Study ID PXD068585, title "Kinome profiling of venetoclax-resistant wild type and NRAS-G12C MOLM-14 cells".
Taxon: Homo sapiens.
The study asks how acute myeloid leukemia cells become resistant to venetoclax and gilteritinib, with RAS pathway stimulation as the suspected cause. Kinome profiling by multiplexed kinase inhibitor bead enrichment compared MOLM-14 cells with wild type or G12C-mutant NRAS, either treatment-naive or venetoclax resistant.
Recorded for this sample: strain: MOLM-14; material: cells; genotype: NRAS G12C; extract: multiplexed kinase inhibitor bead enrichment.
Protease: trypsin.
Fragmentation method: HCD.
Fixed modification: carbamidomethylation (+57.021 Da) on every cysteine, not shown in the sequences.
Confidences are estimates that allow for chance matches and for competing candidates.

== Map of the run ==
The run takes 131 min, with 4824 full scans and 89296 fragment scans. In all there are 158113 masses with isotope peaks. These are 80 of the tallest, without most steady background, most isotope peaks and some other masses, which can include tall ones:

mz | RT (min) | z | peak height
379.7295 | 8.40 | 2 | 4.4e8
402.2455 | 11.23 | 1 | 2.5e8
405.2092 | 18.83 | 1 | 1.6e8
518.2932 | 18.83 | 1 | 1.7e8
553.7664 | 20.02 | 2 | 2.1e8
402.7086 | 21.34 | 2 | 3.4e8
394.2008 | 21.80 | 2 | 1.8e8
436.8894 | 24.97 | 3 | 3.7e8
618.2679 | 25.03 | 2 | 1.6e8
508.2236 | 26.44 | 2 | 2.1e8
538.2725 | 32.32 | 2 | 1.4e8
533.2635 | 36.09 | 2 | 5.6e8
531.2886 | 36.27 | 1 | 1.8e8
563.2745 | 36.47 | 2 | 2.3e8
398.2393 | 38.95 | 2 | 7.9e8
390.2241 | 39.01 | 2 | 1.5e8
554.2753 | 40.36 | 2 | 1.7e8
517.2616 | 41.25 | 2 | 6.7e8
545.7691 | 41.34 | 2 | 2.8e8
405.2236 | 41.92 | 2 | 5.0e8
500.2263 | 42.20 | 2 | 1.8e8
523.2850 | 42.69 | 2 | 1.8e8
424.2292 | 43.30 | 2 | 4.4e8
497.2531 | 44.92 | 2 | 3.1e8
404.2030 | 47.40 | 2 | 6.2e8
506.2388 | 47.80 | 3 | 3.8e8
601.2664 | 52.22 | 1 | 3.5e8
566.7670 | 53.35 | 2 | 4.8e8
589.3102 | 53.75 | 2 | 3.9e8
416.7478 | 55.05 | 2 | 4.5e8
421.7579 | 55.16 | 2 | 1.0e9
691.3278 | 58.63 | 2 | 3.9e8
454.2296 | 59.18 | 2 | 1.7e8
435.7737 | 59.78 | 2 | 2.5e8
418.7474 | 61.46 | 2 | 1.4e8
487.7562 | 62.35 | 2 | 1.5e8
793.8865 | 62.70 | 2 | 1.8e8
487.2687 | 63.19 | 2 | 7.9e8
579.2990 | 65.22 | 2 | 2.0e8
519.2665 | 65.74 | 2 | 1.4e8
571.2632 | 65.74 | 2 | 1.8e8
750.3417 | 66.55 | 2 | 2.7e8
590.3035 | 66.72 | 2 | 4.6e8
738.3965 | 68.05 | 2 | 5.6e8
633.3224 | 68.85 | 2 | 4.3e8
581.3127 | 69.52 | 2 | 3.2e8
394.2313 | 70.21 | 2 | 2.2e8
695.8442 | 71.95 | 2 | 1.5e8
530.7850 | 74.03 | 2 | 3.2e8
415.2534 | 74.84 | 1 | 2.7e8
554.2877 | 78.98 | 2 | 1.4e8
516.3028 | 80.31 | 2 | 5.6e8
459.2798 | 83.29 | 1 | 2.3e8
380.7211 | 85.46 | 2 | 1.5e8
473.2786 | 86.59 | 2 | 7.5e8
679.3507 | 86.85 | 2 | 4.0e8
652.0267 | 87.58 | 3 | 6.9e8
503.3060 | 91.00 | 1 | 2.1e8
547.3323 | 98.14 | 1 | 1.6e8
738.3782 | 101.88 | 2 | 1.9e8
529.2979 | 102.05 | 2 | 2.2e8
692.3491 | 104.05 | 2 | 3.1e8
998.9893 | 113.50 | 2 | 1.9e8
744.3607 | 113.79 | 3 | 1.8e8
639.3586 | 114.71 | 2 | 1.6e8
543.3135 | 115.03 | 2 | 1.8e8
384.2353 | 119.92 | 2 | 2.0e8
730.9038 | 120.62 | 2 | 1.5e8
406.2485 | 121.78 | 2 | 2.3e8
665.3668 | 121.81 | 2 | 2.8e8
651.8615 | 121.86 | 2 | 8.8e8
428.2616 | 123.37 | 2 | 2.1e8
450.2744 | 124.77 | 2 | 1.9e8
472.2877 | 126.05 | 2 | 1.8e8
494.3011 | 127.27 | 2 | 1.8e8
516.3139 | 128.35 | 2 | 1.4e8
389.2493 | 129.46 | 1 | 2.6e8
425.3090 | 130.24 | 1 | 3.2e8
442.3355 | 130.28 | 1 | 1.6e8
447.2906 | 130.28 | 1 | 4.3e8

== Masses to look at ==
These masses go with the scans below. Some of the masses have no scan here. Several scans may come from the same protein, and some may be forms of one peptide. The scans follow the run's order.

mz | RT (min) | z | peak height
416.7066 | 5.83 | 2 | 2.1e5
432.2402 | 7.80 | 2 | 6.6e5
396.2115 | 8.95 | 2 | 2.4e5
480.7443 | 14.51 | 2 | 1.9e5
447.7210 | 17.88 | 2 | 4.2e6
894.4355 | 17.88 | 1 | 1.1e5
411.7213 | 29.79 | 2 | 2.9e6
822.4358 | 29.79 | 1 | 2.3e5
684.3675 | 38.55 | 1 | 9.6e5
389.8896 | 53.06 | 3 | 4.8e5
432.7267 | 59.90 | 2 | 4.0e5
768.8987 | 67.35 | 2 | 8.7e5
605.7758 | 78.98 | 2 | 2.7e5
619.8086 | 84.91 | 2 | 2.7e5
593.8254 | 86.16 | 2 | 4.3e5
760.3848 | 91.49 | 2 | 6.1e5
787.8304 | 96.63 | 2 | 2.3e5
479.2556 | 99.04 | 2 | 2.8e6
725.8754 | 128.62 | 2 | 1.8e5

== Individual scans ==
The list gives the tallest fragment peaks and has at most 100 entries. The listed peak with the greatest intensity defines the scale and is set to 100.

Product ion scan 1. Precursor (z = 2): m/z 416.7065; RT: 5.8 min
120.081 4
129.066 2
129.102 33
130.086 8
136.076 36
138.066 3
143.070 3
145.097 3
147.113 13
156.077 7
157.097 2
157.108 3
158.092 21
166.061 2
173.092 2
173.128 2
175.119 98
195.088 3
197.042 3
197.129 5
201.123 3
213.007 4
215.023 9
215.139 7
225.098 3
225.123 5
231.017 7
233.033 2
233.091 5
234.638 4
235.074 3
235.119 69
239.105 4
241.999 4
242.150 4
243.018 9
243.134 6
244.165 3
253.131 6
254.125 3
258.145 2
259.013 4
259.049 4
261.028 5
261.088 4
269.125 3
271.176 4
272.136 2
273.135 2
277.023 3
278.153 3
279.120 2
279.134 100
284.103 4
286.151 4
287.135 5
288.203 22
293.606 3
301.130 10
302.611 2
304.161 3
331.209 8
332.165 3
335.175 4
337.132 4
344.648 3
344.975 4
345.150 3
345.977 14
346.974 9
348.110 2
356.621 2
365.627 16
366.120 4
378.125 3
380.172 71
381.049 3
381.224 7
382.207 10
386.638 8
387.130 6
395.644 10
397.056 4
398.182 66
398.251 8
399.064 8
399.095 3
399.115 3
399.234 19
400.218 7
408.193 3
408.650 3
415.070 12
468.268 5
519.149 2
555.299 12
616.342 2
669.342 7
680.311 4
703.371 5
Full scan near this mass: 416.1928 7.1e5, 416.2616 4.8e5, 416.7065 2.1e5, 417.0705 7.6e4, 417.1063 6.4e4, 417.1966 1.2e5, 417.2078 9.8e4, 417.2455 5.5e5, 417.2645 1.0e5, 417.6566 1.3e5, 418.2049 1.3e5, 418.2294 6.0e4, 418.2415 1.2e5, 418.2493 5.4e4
Sequence: YNSHGVR [90%]
Fragment assignments:
175.119,y1
136.076,Imm-Y
158.092,y1-17
555.299,y5
331.209,y3
669.342,y6
468.268,y4
234.638,y4^2
335.175,y6^2
261.088,b2-17
408.193,precursor-17^2
157.108,y1-18
278.153,y5^2

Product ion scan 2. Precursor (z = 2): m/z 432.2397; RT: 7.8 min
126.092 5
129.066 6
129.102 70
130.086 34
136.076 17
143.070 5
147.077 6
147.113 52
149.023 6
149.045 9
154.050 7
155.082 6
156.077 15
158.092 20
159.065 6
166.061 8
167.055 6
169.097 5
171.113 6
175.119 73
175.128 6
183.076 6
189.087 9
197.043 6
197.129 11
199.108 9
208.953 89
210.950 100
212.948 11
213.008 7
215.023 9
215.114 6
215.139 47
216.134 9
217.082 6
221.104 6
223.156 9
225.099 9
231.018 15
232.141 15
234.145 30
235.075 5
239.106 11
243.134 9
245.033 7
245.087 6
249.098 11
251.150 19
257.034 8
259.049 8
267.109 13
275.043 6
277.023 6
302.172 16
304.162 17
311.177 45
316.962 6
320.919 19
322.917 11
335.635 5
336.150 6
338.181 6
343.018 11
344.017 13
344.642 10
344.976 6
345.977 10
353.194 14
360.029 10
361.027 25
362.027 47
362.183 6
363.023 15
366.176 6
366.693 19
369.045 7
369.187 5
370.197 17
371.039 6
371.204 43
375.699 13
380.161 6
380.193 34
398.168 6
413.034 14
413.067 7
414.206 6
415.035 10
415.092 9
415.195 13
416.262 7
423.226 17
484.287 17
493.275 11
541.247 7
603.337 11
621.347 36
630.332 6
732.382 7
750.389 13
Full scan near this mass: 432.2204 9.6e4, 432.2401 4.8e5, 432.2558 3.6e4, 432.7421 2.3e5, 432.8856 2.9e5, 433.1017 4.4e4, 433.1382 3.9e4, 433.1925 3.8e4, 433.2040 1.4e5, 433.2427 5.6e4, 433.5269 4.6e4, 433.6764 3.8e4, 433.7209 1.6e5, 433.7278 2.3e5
Sequence: LEHLHSK [99%]
Fragment assignments:
129.102,y1-18
147.113,y1
215.139,a2
311.177,y5^2
371.204,y3
621.347,y5
380.193,b3
130.086,y1-17
234.145,y2
366.693,y6-18^2
484.287,y4
302.172,y5-18^2
353.194,y3-18
750.389,y6
375.699,y6^2
603.337,y5-18
493.275,b4
216.134,y2-18
243.134,b2
732.382,y6-18
362.183,b3-18
630.332,b5
338.181,int. LHS

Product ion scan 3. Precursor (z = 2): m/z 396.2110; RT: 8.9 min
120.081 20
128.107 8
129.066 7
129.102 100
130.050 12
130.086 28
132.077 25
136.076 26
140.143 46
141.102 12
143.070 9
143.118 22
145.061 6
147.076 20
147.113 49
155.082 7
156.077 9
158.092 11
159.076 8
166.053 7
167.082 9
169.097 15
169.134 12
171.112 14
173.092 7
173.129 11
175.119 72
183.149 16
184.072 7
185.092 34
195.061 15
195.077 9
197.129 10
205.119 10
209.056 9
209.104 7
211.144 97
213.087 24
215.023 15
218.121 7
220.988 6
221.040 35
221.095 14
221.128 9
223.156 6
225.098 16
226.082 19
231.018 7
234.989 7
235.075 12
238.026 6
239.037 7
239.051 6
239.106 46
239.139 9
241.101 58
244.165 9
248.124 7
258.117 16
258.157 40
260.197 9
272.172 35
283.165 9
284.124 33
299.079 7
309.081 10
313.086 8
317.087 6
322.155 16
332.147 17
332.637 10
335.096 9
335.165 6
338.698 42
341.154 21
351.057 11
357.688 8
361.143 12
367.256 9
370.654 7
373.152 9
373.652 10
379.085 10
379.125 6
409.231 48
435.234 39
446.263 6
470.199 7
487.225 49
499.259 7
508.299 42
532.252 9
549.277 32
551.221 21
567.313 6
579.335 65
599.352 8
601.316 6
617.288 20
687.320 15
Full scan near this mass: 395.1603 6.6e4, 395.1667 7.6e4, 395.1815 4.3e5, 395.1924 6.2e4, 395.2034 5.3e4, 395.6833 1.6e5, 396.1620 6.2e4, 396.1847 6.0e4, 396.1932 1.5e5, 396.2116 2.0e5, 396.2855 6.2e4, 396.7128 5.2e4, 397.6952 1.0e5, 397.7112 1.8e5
Sequence: DPAVHPR [99%]
Fragment assignments:
175.119,y1
579.335,y5
409.231,y3
338.698,y6^2
508.299,y4
272.172,y2
185.092,a2
284.124,b3
213.087,b2
158.092,y1-17
195.077,b2-18

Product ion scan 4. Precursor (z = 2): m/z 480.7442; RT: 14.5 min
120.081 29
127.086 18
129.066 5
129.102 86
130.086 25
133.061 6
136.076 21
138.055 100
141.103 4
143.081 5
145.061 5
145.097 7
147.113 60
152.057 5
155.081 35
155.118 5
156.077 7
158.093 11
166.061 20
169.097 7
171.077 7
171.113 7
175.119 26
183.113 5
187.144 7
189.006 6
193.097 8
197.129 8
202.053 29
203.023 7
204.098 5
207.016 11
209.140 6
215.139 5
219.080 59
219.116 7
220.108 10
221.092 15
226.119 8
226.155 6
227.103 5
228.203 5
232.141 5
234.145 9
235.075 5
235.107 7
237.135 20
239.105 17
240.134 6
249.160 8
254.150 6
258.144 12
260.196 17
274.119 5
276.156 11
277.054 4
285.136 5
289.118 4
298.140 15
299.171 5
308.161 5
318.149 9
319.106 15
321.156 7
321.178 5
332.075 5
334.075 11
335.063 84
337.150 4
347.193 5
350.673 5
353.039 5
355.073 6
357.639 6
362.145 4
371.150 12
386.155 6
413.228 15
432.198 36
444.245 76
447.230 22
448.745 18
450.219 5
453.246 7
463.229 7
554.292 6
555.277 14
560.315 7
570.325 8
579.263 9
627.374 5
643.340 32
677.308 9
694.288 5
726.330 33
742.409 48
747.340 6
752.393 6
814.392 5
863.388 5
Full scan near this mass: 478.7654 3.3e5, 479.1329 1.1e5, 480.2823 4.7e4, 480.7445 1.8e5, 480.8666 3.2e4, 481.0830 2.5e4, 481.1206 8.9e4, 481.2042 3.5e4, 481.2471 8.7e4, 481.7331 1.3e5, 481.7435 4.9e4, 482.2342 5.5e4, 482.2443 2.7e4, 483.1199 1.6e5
Sequence: AM(ox)VAQPAEK [99%]
Fragment assignments:
129.102,y1-18
444.245,y4
147.113,y1
219.080,b2
742.409,y7
155.081,b2-64
643.340,y6
130.086,y1-17
448.745,precursor-64^2
298.140,int. PAE
555.277,y5-17
258.144,y2-18
276.156,y2
318.149,b3
453.246,b5-64
554.292,y5-18
254.150,b3-64
347.193,y3
299.171,int. VAQ
Probable co-eluting peptide: VHFEESSK, 2+, precursor 481.73. Ions: y2 234.145, b2 237.135, y3 321.178, y4 450.219, y5 579.263, y6 726.330, y7 863.388

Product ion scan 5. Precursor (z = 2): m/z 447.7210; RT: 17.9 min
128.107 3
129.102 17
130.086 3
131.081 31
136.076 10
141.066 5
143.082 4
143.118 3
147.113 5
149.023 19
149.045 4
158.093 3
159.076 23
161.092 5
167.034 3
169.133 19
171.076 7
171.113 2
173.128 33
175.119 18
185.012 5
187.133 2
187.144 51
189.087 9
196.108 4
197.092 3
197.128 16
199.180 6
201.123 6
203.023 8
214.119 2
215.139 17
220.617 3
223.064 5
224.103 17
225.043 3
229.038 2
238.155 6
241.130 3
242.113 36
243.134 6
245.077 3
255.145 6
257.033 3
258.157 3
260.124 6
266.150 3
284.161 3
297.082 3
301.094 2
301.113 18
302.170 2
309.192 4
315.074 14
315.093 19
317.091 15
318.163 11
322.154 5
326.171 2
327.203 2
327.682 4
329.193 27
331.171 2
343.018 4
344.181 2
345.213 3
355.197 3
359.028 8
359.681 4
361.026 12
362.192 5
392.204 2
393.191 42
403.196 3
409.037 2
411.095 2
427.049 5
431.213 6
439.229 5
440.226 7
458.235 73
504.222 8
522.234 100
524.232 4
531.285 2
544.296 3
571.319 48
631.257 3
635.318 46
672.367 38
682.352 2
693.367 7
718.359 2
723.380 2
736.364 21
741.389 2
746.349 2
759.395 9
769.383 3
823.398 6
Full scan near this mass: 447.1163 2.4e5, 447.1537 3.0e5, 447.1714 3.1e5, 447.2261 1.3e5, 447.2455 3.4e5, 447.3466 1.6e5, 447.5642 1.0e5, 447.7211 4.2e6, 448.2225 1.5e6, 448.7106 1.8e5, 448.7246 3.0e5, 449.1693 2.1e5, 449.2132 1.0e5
Sequence: ASTLEAM(ox)R [99%]
Fragment assignments:
522.234,y4
458.235,y4-64
571.319,y5-64
635.318,y5
393.191,y3
672.367,y6-64
242.113,b3-18
131.081,a2
329.193,y3-64
159.076,b2
736.364,y6
175.119,y1
318.163,y5^2
759.395,y7-64
504.222,y4-18
823.398,y7
260.124,b3
431.213,int. STLE
322.154,y2
141.066,b2-18
359.681,y6-18^2
284.161,int. STL-18
355.197,b4-18
158.093,y1-17
403.196,y7-18^2
258.157,y2-64
718.359,y6-18
302.170,int. STL
326.171,int. TLE-18
344.181,int. TLE

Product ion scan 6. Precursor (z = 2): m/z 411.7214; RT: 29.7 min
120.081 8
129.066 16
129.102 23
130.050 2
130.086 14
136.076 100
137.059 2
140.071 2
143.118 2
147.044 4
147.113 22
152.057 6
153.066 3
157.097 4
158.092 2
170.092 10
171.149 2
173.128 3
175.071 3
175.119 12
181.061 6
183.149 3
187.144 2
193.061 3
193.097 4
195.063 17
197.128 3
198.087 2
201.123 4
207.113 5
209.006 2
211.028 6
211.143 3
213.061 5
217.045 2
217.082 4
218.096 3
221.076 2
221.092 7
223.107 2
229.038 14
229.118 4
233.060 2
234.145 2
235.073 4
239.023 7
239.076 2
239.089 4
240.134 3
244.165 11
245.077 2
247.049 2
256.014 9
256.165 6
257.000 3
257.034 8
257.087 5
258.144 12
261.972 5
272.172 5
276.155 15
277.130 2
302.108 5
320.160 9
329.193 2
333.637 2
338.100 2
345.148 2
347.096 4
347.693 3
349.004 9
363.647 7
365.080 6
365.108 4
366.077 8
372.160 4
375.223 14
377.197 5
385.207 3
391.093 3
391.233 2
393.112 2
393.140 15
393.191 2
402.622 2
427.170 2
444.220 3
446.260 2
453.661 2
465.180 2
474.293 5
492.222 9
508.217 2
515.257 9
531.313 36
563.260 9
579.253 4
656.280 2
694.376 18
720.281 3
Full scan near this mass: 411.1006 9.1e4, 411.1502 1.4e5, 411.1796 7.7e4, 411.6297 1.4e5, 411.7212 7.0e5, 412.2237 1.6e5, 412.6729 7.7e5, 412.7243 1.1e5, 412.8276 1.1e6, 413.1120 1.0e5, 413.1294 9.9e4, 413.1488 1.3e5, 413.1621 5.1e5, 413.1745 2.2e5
Sequence: GAYGVVEK [99%]
Fragment assignments:
136.076,Imm-Y
531.313,y5
129.102,y1-18
147.113,y1
694.376,y6
129.066,b2
276.155,y2
375.223,y3
130.086,y1-17
258.144,y2-18
320.160,int. YGV
256.165,int. GVV
474.293,y4
347.693,y6^2
385.207,int. GVVE

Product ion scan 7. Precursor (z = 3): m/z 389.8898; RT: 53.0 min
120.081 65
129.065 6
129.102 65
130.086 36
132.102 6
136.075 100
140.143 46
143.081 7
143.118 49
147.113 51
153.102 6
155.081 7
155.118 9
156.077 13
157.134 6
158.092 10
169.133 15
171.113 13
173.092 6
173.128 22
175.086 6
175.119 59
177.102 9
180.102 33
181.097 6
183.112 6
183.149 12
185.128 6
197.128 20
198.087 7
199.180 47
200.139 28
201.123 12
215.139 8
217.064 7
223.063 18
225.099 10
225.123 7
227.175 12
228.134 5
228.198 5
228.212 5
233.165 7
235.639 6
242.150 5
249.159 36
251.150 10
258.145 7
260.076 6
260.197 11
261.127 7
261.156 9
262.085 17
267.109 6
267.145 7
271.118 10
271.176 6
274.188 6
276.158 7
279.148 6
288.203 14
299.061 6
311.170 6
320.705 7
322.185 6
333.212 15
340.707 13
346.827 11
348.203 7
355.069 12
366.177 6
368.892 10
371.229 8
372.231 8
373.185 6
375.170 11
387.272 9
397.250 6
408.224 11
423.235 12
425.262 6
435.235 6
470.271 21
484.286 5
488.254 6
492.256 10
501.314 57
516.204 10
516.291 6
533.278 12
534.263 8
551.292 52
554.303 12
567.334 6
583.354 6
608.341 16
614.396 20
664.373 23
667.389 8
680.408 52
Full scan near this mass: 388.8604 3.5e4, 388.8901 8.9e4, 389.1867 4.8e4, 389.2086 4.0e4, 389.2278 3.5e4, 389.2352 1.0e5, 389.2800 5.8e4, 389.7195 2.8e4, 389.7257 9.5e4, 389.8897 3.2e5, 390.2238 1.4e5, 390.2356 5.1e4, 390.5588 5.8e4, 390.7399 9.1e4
Sequence: LM(ox)NLPLHSVK [90%]
Fragment assignments:
129.102,y1-18
680.408,y6
147.113,y1
130.086,y1-17
470.271,y4
197.128,b2-64
333.212,y3
340.707,y6^2
375.170,b3
261.127,b2
583.354,y5
311.170,b3-64
397.250,y7^2
235.639,y4^2
488.254,b4

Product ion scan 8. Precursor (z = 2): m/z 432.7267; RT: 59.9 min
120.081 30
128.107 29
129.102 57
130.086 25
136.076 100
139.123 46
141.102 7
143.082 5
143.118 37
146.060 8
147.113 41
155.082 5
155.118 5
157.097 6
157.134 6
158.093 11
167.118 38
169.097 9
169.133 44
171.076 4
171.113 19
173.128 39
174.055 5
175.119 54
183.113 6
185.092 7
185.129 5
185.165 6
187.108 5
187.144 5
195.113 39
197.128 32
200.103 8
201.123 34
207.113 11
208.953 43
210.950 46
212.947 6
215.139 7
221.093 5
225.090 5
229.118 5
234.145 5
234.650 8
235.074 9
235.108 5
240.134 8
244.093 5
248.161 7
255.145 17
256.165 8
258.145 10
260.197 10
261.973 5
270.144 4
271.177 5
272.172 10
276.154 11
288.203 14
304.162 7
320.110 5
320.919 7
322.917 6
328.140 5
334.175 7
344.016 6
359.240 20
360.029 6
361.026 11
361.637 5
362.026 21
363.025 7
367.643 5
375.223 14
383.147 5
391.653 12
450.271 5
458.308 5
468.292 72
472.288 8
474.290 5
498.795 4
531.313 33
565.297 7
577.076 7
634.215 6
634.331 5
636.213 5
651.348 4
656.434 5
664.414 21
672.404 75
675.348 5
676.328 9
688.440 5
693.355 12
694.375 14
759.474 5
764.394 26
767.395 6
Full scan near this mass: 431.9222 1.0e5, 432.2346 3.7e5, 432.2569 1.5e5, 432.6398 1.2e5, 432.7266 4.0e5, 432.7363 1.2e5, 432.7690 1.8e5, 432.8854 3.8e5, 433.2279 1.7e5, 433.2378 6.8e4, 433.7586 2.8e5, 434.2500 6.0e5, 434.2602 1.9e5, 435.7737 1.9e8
Compared with scan 6, this peptide measures about 42.01 Da heavier. The peaks in common include scan 6's y1, y2, y3, y4, y5 and y6. Shifted by that mass: scan 6's b2 to 171.076.
Sequence: (ac)-GAYGVVEK [65%]; alternatively something unlisted [35%]
Fragment assignments:
136.076,Imm-Y
129.102,y1-18
147.113,y1
531.313,y5
130.086,y1-17
375.223,y3
694.375,y6
276.154,y2
258.145,y2-18
143.082,a2
474.290,y4
171.076,b2

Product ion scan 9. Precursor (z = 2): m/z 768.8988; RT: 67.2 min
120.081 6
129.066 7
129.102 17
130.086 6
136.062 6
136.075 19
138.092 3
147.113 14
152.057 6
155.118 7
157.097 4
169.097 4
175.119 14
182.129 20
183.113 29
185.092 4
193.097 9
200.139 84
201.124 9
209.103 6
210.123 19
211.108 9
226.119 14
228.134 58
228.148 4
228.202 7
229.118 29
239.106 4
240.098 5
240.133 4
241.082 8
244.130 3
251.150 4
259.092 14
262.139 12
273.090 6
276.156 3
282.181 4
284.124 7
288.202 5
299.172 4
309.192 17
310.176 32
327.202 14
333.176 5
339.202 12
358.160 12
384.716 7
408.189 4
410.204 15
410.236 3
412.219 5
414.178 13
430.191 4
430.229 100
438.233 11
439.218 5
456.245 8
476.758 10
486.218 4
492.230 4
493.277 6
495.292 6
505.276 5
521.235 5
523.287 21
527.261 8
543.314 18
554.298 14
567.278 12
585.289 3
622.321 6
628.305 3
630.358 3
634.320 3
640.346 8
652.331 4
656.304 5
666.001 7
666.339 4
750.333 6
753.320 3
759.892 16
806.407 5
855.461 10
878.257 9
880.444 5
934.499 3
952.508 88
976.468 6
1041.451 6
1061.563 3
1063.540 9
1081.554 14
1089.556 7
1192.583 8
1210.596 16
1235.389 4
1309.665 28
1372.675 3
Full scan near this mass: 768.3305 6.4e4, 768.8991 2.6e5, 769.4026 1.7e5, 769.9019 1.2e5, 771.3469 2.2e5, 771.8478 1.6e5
Sequence: QVVEEPSPQLPADK [99%]
Fragment assignments:
430.229,y4
952.508,y9
200.139,a2
228.134,b2
310.176,b3-17
229.118,int. VE
1309.665,y12
523.287,int. PSPQL
210.123,b2-18
543.314,y5
309.192,b3-18
129.102,y1-18
759.892,precursor-18^2
1210.596,y11
410.204,int. PSPQ
226.119,int. PQ
259.092,int. EE
1081.554,y10
327.202,b3
147.113,y1
262.139,y2
567.278,b5-18
358.160,int. VEE
339.202,int. PQL
438.233,b4-18
855.461,y8
476.758,y9^2
1063.540,y10-18
201.124,int. VE-28
211.108,b2-17
456.245,b4
1192.583,y11-18
241.082,int. EE-18
1089.556,b10-18
284.124,int. PAD
384.716,y7^2
130.086,y1-17
622.321,int. PQLPAD
976.468,b9-18
439.218,b4-17
333.176,y3
412.219,y4-18
185.092,int. PS
157.097,int. PS-28
169.097,int. PA
282.181,int. LPA
585.289,b5
1372.675,b13-18
244.130,y2-18
934.499,y9-18

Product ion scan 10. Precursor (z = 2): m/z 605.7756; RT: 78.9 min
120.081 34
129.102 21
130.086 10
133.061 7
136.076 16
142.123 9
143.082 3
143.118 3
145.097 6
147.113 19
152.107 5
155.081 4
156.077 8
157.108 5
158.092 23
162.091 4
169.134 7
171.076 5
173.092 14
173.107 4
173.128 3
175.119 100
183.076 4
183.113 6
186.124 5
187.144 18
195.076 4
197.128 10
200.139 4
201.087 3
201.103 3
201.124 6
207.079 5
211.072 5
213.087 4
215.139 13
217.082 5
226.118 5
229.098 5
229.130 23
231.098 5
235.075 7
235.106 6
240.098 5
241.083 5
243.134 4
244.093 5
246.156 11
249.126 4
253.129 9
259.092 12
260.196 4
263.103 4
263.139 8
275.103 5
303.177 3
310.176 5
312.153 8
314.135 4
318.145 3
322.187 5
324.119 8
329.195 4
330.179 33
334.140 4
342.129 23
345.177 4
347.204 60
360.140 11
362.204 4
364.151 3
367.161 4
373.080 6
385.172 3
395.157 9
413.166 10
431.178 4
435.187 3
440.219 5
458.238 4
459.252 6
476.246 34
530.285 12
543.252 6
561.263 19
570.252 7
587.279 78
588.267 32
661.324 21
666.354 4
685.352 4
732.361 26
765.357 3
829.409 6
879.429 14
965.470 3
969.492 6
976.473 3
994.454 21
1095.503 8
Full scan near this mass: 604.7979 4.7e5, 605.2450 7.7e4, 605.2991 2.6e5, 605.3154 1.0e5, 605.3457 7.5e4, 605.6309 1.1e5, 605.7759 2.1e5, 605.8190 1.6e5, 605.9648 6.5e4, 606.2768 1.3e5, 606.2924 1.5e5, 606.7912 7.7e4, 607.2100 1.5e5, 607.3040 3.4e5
Sequence: M(ox)SFYNELYK [90%]
Fragment assignments:
120.081,Imm-F
129.102,y1-18
147.113,y1
136.076,Imm-Y
130.086,y1-17
235.075,b2
829.409,y6
171.076,b2-64
310.176,y2
207.079,a2
976.473,y7
318.145,b3-64
Probable co-eluting peptide: LTDFAMAHFR, 2+, precursor 604.80. Ions: y1 175.119, b2 215.139, y2 322.187, y4 530.285, y5 661.324, y6 732.361, y7 879.429, y8 994.454, y9 1095.503

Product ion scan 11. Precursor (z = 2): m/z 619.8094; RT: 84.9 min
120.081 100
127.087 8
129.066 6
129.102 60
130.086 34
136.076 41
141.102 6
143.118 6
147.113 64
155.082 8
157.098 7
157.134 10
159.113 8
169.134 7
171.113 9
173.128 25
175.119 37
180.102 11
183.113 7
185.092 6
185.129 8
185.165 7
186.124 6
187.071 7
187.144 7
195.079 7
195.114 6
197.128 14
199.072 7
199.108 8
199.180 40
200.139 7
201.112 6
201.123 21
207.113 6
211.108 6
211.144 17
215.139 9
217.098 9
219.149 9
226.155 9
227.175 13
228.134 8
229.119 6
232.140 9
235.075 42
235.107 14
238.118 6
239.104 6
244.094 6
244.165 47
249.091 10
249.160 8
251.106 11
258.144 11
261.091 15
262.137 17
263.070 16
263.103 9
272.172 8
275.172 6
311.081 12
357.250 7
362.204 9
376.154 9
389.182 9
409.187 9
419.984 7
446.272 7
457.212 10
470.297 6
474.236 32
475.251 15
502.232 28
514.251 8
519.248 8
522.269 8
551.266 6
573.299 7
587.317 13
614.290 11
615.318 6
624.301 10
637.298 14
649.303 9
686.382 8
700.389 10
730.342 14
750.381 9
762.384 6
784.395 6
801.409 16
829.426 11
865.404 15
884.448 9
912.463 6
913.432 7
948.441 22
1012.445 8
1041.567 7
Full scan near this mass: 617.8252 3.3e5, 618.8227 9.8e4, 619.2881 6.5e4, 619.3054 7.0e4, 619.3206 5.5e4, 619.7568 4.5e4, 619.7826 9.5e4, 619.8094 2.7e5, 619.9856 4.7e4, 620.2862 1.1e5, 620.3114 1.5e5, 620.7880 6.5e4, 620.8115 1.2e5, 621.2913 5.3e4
Sequence: LLM(ox)DLDISM(ox)R [90%]
Fragment assignments:
199.180,a2
175.119,y1
948.441,y8-64
801.409,y7-64
865.404,y7
637.298,y5
227.175,b2
409.187,y3
750.381,y6
1012.445,y8
522.269,y4
686.382,y6-64
573.299,y5-64

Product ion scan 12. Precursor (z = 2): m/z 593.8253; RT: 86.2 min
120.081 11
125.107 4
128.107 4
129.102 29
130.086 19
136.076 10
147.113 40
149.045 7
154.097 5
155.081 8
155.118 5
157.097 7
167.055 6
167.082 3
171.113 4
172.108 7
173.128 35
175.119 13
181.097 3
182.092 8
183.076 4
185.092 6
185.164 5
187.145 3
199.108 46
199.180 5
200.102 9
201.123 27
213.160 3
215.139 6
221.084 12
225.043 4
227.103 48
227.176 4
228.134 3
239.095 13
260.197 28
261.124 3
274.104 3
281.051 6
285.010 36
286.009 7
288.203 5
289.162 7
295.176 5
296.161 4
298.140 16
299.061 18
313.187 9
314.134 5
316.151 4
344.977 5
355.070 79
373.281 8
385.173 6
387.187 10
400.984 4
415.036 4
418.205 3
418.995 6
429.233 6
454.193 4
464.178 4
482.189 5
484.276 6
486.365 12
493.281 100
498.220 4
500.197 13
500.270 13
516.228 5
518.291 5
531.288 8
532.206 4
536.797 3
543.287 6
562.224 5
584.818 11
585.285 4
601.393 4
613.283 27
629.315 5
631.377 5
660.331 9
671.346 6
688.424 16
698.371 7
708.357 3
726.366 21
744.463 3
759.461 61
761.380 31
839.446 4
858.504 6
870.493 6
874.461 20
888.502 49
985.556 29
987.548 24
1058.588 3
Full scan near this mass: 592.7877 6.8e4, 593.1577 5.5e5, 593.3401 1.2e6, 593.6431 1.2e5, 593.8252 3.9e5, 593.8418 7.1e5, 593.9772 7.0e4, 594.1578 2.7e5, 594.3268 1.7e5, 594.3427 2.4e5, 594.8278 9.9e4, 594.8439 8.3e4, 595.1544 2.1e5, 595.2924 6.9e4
Sequence: QALLTELENR [90%]
Fragment assignments:
761.380,y6
987.548,y8
874.461,y7
175.119,y1
584.818,precursor-18^2
200.102,b2
313.187,b3
660.331,y5
182.092,b2-18
531.288,y4
172.108,a2
289.162,y2
295.176,b3-18
183.076,b2-17
296.161,b3-17
418.205,y3
1058.588,y9

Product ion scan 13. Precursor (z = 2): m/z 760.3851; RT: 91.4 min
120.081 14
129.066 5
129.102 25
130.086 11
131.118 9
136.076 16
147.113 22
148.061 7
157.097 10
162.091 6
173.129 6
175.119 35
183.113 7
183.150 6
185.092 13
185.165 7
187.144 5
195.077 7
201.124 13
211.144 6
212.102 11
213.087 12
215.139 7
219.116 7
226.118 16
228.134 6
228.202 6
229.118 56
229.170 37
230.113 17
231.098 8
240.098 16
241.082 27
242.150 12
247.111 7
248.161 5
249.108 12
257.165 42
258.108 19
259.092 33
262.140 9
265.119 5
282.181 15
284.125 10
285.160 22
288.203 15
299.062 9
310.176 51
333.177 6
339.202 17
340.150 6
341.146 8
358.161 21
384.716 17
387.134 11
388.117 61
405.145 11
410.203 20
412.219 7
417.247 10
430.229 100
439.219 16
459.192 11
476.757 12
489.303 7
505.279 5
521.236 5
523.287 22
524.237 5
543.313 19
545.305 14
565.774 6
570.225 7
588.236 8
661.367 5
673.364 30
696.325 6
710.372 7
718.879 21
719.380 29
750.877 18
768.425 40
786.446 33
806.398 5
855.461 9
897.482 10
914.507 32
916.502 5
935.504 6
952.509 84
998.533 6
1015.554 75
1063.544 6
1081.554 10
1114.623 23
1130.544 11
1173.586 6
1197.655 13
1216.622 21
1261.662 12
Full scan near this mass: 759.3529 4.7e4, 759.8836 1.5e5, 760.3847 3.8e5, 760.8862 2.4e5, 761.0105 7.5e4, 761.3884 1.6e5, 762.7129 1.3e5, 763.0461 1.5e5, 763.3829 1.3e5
Relative to scan 9, the neutral mass is about 17.03 Da lighter. Shared peaks include scan 9's y3, y4, y5, y7^2, y8, y9, y9^2 and y10. Moved by the same mass: scan 9's b3 to 310.176, b4 to 439.219.
Sequence: (pyro)-QVVEEPSPQLPADK [99%]
Fragment assignments:
430.229,y4
952.509,y9
310.176,b3
768.425,y7
129.102,y1-18
147.113,y1
523.287,int. PSPQL
358.161,int. VEE
410.203,int. PSPQ
543.313,y5
339.202,int. PQL
384.716,y7^2
439.219,b4
282.181,a3
476.757,y9^2
130.086,y1-17
284.125,int. PAD
1081.554,y10
855.461,y8
262.140,y2
412.219,y4-18
183.113,a2
1063.544,y10-18
340.150,int. VEE-18
333.177,y3
Probable co-eluting peptide: QEM(ox)VTQLQQELR, 2+, precursor 759.88. Ions: y1 175.119, b2 258.108, y2 288.203, b3 405.145, y3 417.247, y4 545.305, y5 673.364, y6 786.446, y7 914.507, y8 1015.554, y9 1114.623, y10 1261.662

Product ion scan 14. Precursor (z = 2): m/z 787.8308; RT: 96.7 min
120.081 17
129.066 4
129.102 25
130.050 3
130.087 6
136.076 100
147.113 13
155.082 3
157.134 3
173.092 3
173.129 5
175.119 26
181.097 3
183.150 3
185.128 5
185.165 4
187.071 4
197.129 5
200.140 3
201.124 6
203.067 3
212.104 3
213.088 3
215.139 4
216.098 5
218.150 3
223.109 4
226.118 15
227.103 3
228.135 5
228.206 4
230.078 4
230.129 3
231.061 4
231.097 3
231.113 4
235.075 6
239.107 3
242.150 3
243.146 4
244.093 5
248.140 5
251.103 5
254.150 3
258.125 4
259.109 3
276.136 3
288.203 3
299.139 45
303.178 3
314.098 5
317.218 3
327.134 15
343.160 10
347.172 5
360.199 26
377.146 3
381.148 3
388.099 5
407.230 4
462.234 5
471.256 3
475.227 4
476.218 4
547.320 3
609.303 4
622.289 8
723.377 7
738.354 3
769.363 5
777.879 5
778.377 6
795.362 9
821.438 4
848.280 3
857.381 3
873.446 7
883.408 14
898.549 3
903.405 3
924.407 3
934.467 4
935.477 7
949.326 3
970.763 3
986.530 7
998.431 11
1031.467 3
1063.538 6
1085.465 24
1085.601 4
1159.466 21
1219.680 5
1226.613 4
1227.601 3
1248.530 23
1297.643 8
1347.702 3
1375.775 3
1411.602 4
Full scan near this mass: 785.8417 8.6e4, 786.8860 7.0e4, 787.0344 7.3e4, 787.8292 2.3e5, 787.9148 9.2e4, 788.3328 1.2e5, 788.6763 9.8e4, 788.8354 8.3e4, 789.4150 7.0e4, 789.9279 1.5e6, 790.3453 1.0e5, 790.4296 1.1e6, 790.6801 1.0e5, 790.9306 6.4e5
Sequence: YYYSDNFFDGQR [99%]
Fragment assignments:
136.076,Imm-Y
299.139,a2
360.199,y3
175.119,y1
1085.465,y9
1248.530,y10
120.081,Imm-F
327.134,b2
883.408,y7
998.431,y8
622.289,y5
251.103,int. YS
769.363,y6
475.227,y4
230.078,int. DN
1411.602,y11
223.109,int. YS-28
203.067,int. SD
377.146,int. DNF
303.178,y2

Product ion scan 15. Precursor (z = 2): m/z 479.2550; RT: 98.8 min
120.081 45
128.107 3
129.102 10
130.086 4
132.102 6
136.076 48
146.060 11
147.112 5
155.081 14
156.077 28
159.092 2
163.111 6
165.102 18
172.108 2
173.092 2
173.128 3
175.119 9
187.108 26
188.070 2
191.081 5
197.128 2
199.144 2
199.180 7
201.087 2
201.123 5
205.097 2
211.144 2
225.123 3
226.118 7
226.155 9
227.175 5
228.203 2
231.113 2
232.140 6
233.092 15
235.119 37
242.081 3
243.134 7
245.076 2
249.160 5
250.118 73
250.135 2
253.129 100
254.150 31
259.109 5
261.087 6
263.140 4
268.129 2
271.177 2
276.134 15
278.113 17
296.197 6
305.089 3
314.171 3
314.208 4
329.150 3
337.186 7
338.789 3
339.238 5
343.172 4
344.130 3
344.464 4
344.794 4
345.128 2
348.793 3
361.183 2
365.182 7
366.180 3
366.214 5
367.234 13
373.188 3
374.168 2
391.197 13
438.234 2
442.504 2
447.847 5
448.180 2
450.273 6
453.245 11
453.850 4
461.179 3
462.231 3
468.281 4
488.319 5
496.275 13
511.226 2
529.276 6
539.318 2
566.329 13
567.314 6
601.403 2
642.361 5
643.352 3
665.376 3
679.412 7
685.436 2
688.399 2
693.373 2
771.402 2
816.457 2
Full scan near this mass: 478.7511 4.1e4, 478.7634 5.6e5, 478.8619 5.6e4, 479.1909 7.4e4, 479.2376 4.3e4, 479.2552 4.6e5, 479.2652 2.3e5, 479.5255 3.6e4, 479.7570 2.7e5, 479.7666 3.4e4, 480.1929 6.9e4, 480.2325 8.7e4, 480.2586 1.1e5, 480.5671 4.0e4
Sequence: FQPGVLEAP [45%]; alternatively something unlisted [55%]
Fragment assignments:
120.081,Imm-F
187.108,y2
276.134,b2
567.314,y6-18
529.276,b5
259.109,b2-17
642.361,b6
373.188,b3
771.402,b7

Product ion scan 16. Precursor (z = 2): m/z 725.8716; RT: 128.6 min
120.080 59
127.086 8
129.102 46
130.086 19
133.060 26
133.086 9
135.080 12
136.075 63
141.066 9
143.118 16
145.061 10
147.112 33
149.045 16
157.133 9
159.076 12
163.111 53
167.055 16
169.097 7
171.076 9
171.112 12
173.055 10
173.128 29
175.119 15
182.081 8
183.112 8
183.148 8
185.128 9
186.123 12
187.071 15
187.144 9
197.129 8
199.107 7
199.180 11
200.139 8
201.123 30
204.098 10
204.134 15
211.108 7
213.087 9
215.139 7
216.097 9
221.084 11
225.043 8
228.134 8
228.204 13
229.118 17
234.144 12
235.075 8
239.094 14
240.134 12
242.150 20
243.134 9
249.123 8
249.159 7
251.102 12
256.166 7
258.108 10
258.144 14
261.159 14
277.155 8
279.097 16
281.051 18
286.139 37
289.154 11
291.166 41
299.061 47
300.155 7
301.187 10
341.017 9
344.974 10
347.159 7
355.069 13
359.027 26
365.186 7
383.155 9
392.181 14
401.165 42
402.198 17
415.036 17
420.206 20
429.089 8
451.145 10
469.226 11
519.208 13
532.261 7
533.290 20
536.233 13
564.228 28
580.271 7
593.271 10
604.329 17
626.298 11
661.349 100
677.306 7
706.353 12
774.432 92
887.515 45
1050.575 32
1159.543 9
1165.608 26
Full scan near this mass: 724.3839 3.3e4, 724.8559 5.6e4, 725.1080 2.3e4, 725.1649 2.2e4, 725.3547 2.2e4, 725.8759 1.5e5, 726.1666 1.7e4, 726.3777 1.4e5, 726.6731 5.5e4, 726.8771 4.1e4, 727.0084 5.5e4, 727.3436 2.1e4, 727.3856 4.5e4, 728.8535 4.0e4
Sequence: DGLDYILGALESGK [99%]
Fragment assignments:
661.349,y7
774.432,y8
136.075,Imm-Y
129.102,y1-18
887.515,y9
401.165,b4
291.166,y3
286.139,b3
147.112,y1
1050.575,y10
564.228,b5
1165.608,y11
420.206,y4
242.150,int. LGA
533.290,y5
130.086,y1-17
604.329,y6
402.198,y4-18
204.134,y2
258.144,a3
392.181,int. LDY
536.233,a5
186.123,y2-18
173.055,b2
145.061,a2
383.155,b4-18
677.306,b6

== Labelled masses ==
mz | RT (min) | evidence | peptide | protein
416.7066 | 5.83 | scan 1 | YNSHGVR | NUP188
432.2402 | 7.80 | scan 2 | LEHLHSK | MAP2K6 (or a close relative)
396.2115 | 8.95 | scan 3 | DPAVHPR | NUP188
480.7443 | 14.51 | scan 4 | AM(ox)VAQPAEK | NIBAN1
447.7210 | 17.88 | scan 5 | ASTLEAM(ox)R | MAPK3
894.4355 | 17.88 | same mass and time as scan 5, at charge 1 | ASTLEAM(ox)R | MAPK3
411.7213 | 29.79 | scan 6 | GAYGVVEK | MAP2K6 (or a close relative)
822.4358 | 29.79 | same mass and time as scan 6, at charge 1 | GAYGVVEK | MAP2K6 (or a close relative)
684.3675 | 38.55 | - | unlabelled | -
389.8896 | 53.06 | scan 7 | LM(ox)NLPLHSVK | NIBAN1
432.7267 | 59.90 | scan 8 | (ac)-GAYGVVEK (uncertain) | MAP2K6 (or a close relative), if the peptide is right
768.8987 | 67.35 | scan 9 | QVVEEPSPQLPADK | MAP2K6
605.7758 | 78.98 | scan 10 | M(ox)SFYNELYK | NUP188
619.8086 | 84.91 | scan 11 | LLM(ox)DLDISM(ox)R | MAP2K6
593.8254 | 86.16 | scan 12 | QALLTELENR | SAV1
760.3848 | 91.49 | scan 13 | (pyro)-QVVEEPSPQLPADK | MAP2K6
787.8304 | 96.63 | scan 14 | YYYSDNFFDGQR | SAV1
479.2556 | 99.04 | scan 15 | FQPGVLEAP (only a guess) | MAPK3, if the peptide is right
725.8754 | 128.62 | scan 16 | DGLDYILGALESGK | NOM1

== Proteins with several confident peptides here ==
- Scans 1, 3 and 10: 3 peptides of Nucleoporin NUP188 (NUP188, Q5SRE5). These scans cover residues 471-479, 723-729 and 1672-1678 of its 1749 residues.
- Scans 2, 6, 9, 11 and 13: 4 peptides of Dual specificity mitogen-activated protein kinase kinase 6 (MAP2K6, P52564). These scans cover residues 62-69, 96-105, 166-172 and 269-282 of its 334 residues. 2 of the peptides could also come from a close relative. Scan 8 may belong here too.
- Scans 4 and 7: 2 peptides of Protein Niban 1 (NIBAN1, Q9BZQ8). These scans cover residues 329-337 and 396-405 of its 928 residues.
- Scans 12 and 14: 2 peptides of Protein salvador homolog 1 (SAV1, Q9H4B6). These scans cover residues 133-144 and 359-368 of its 383 residues.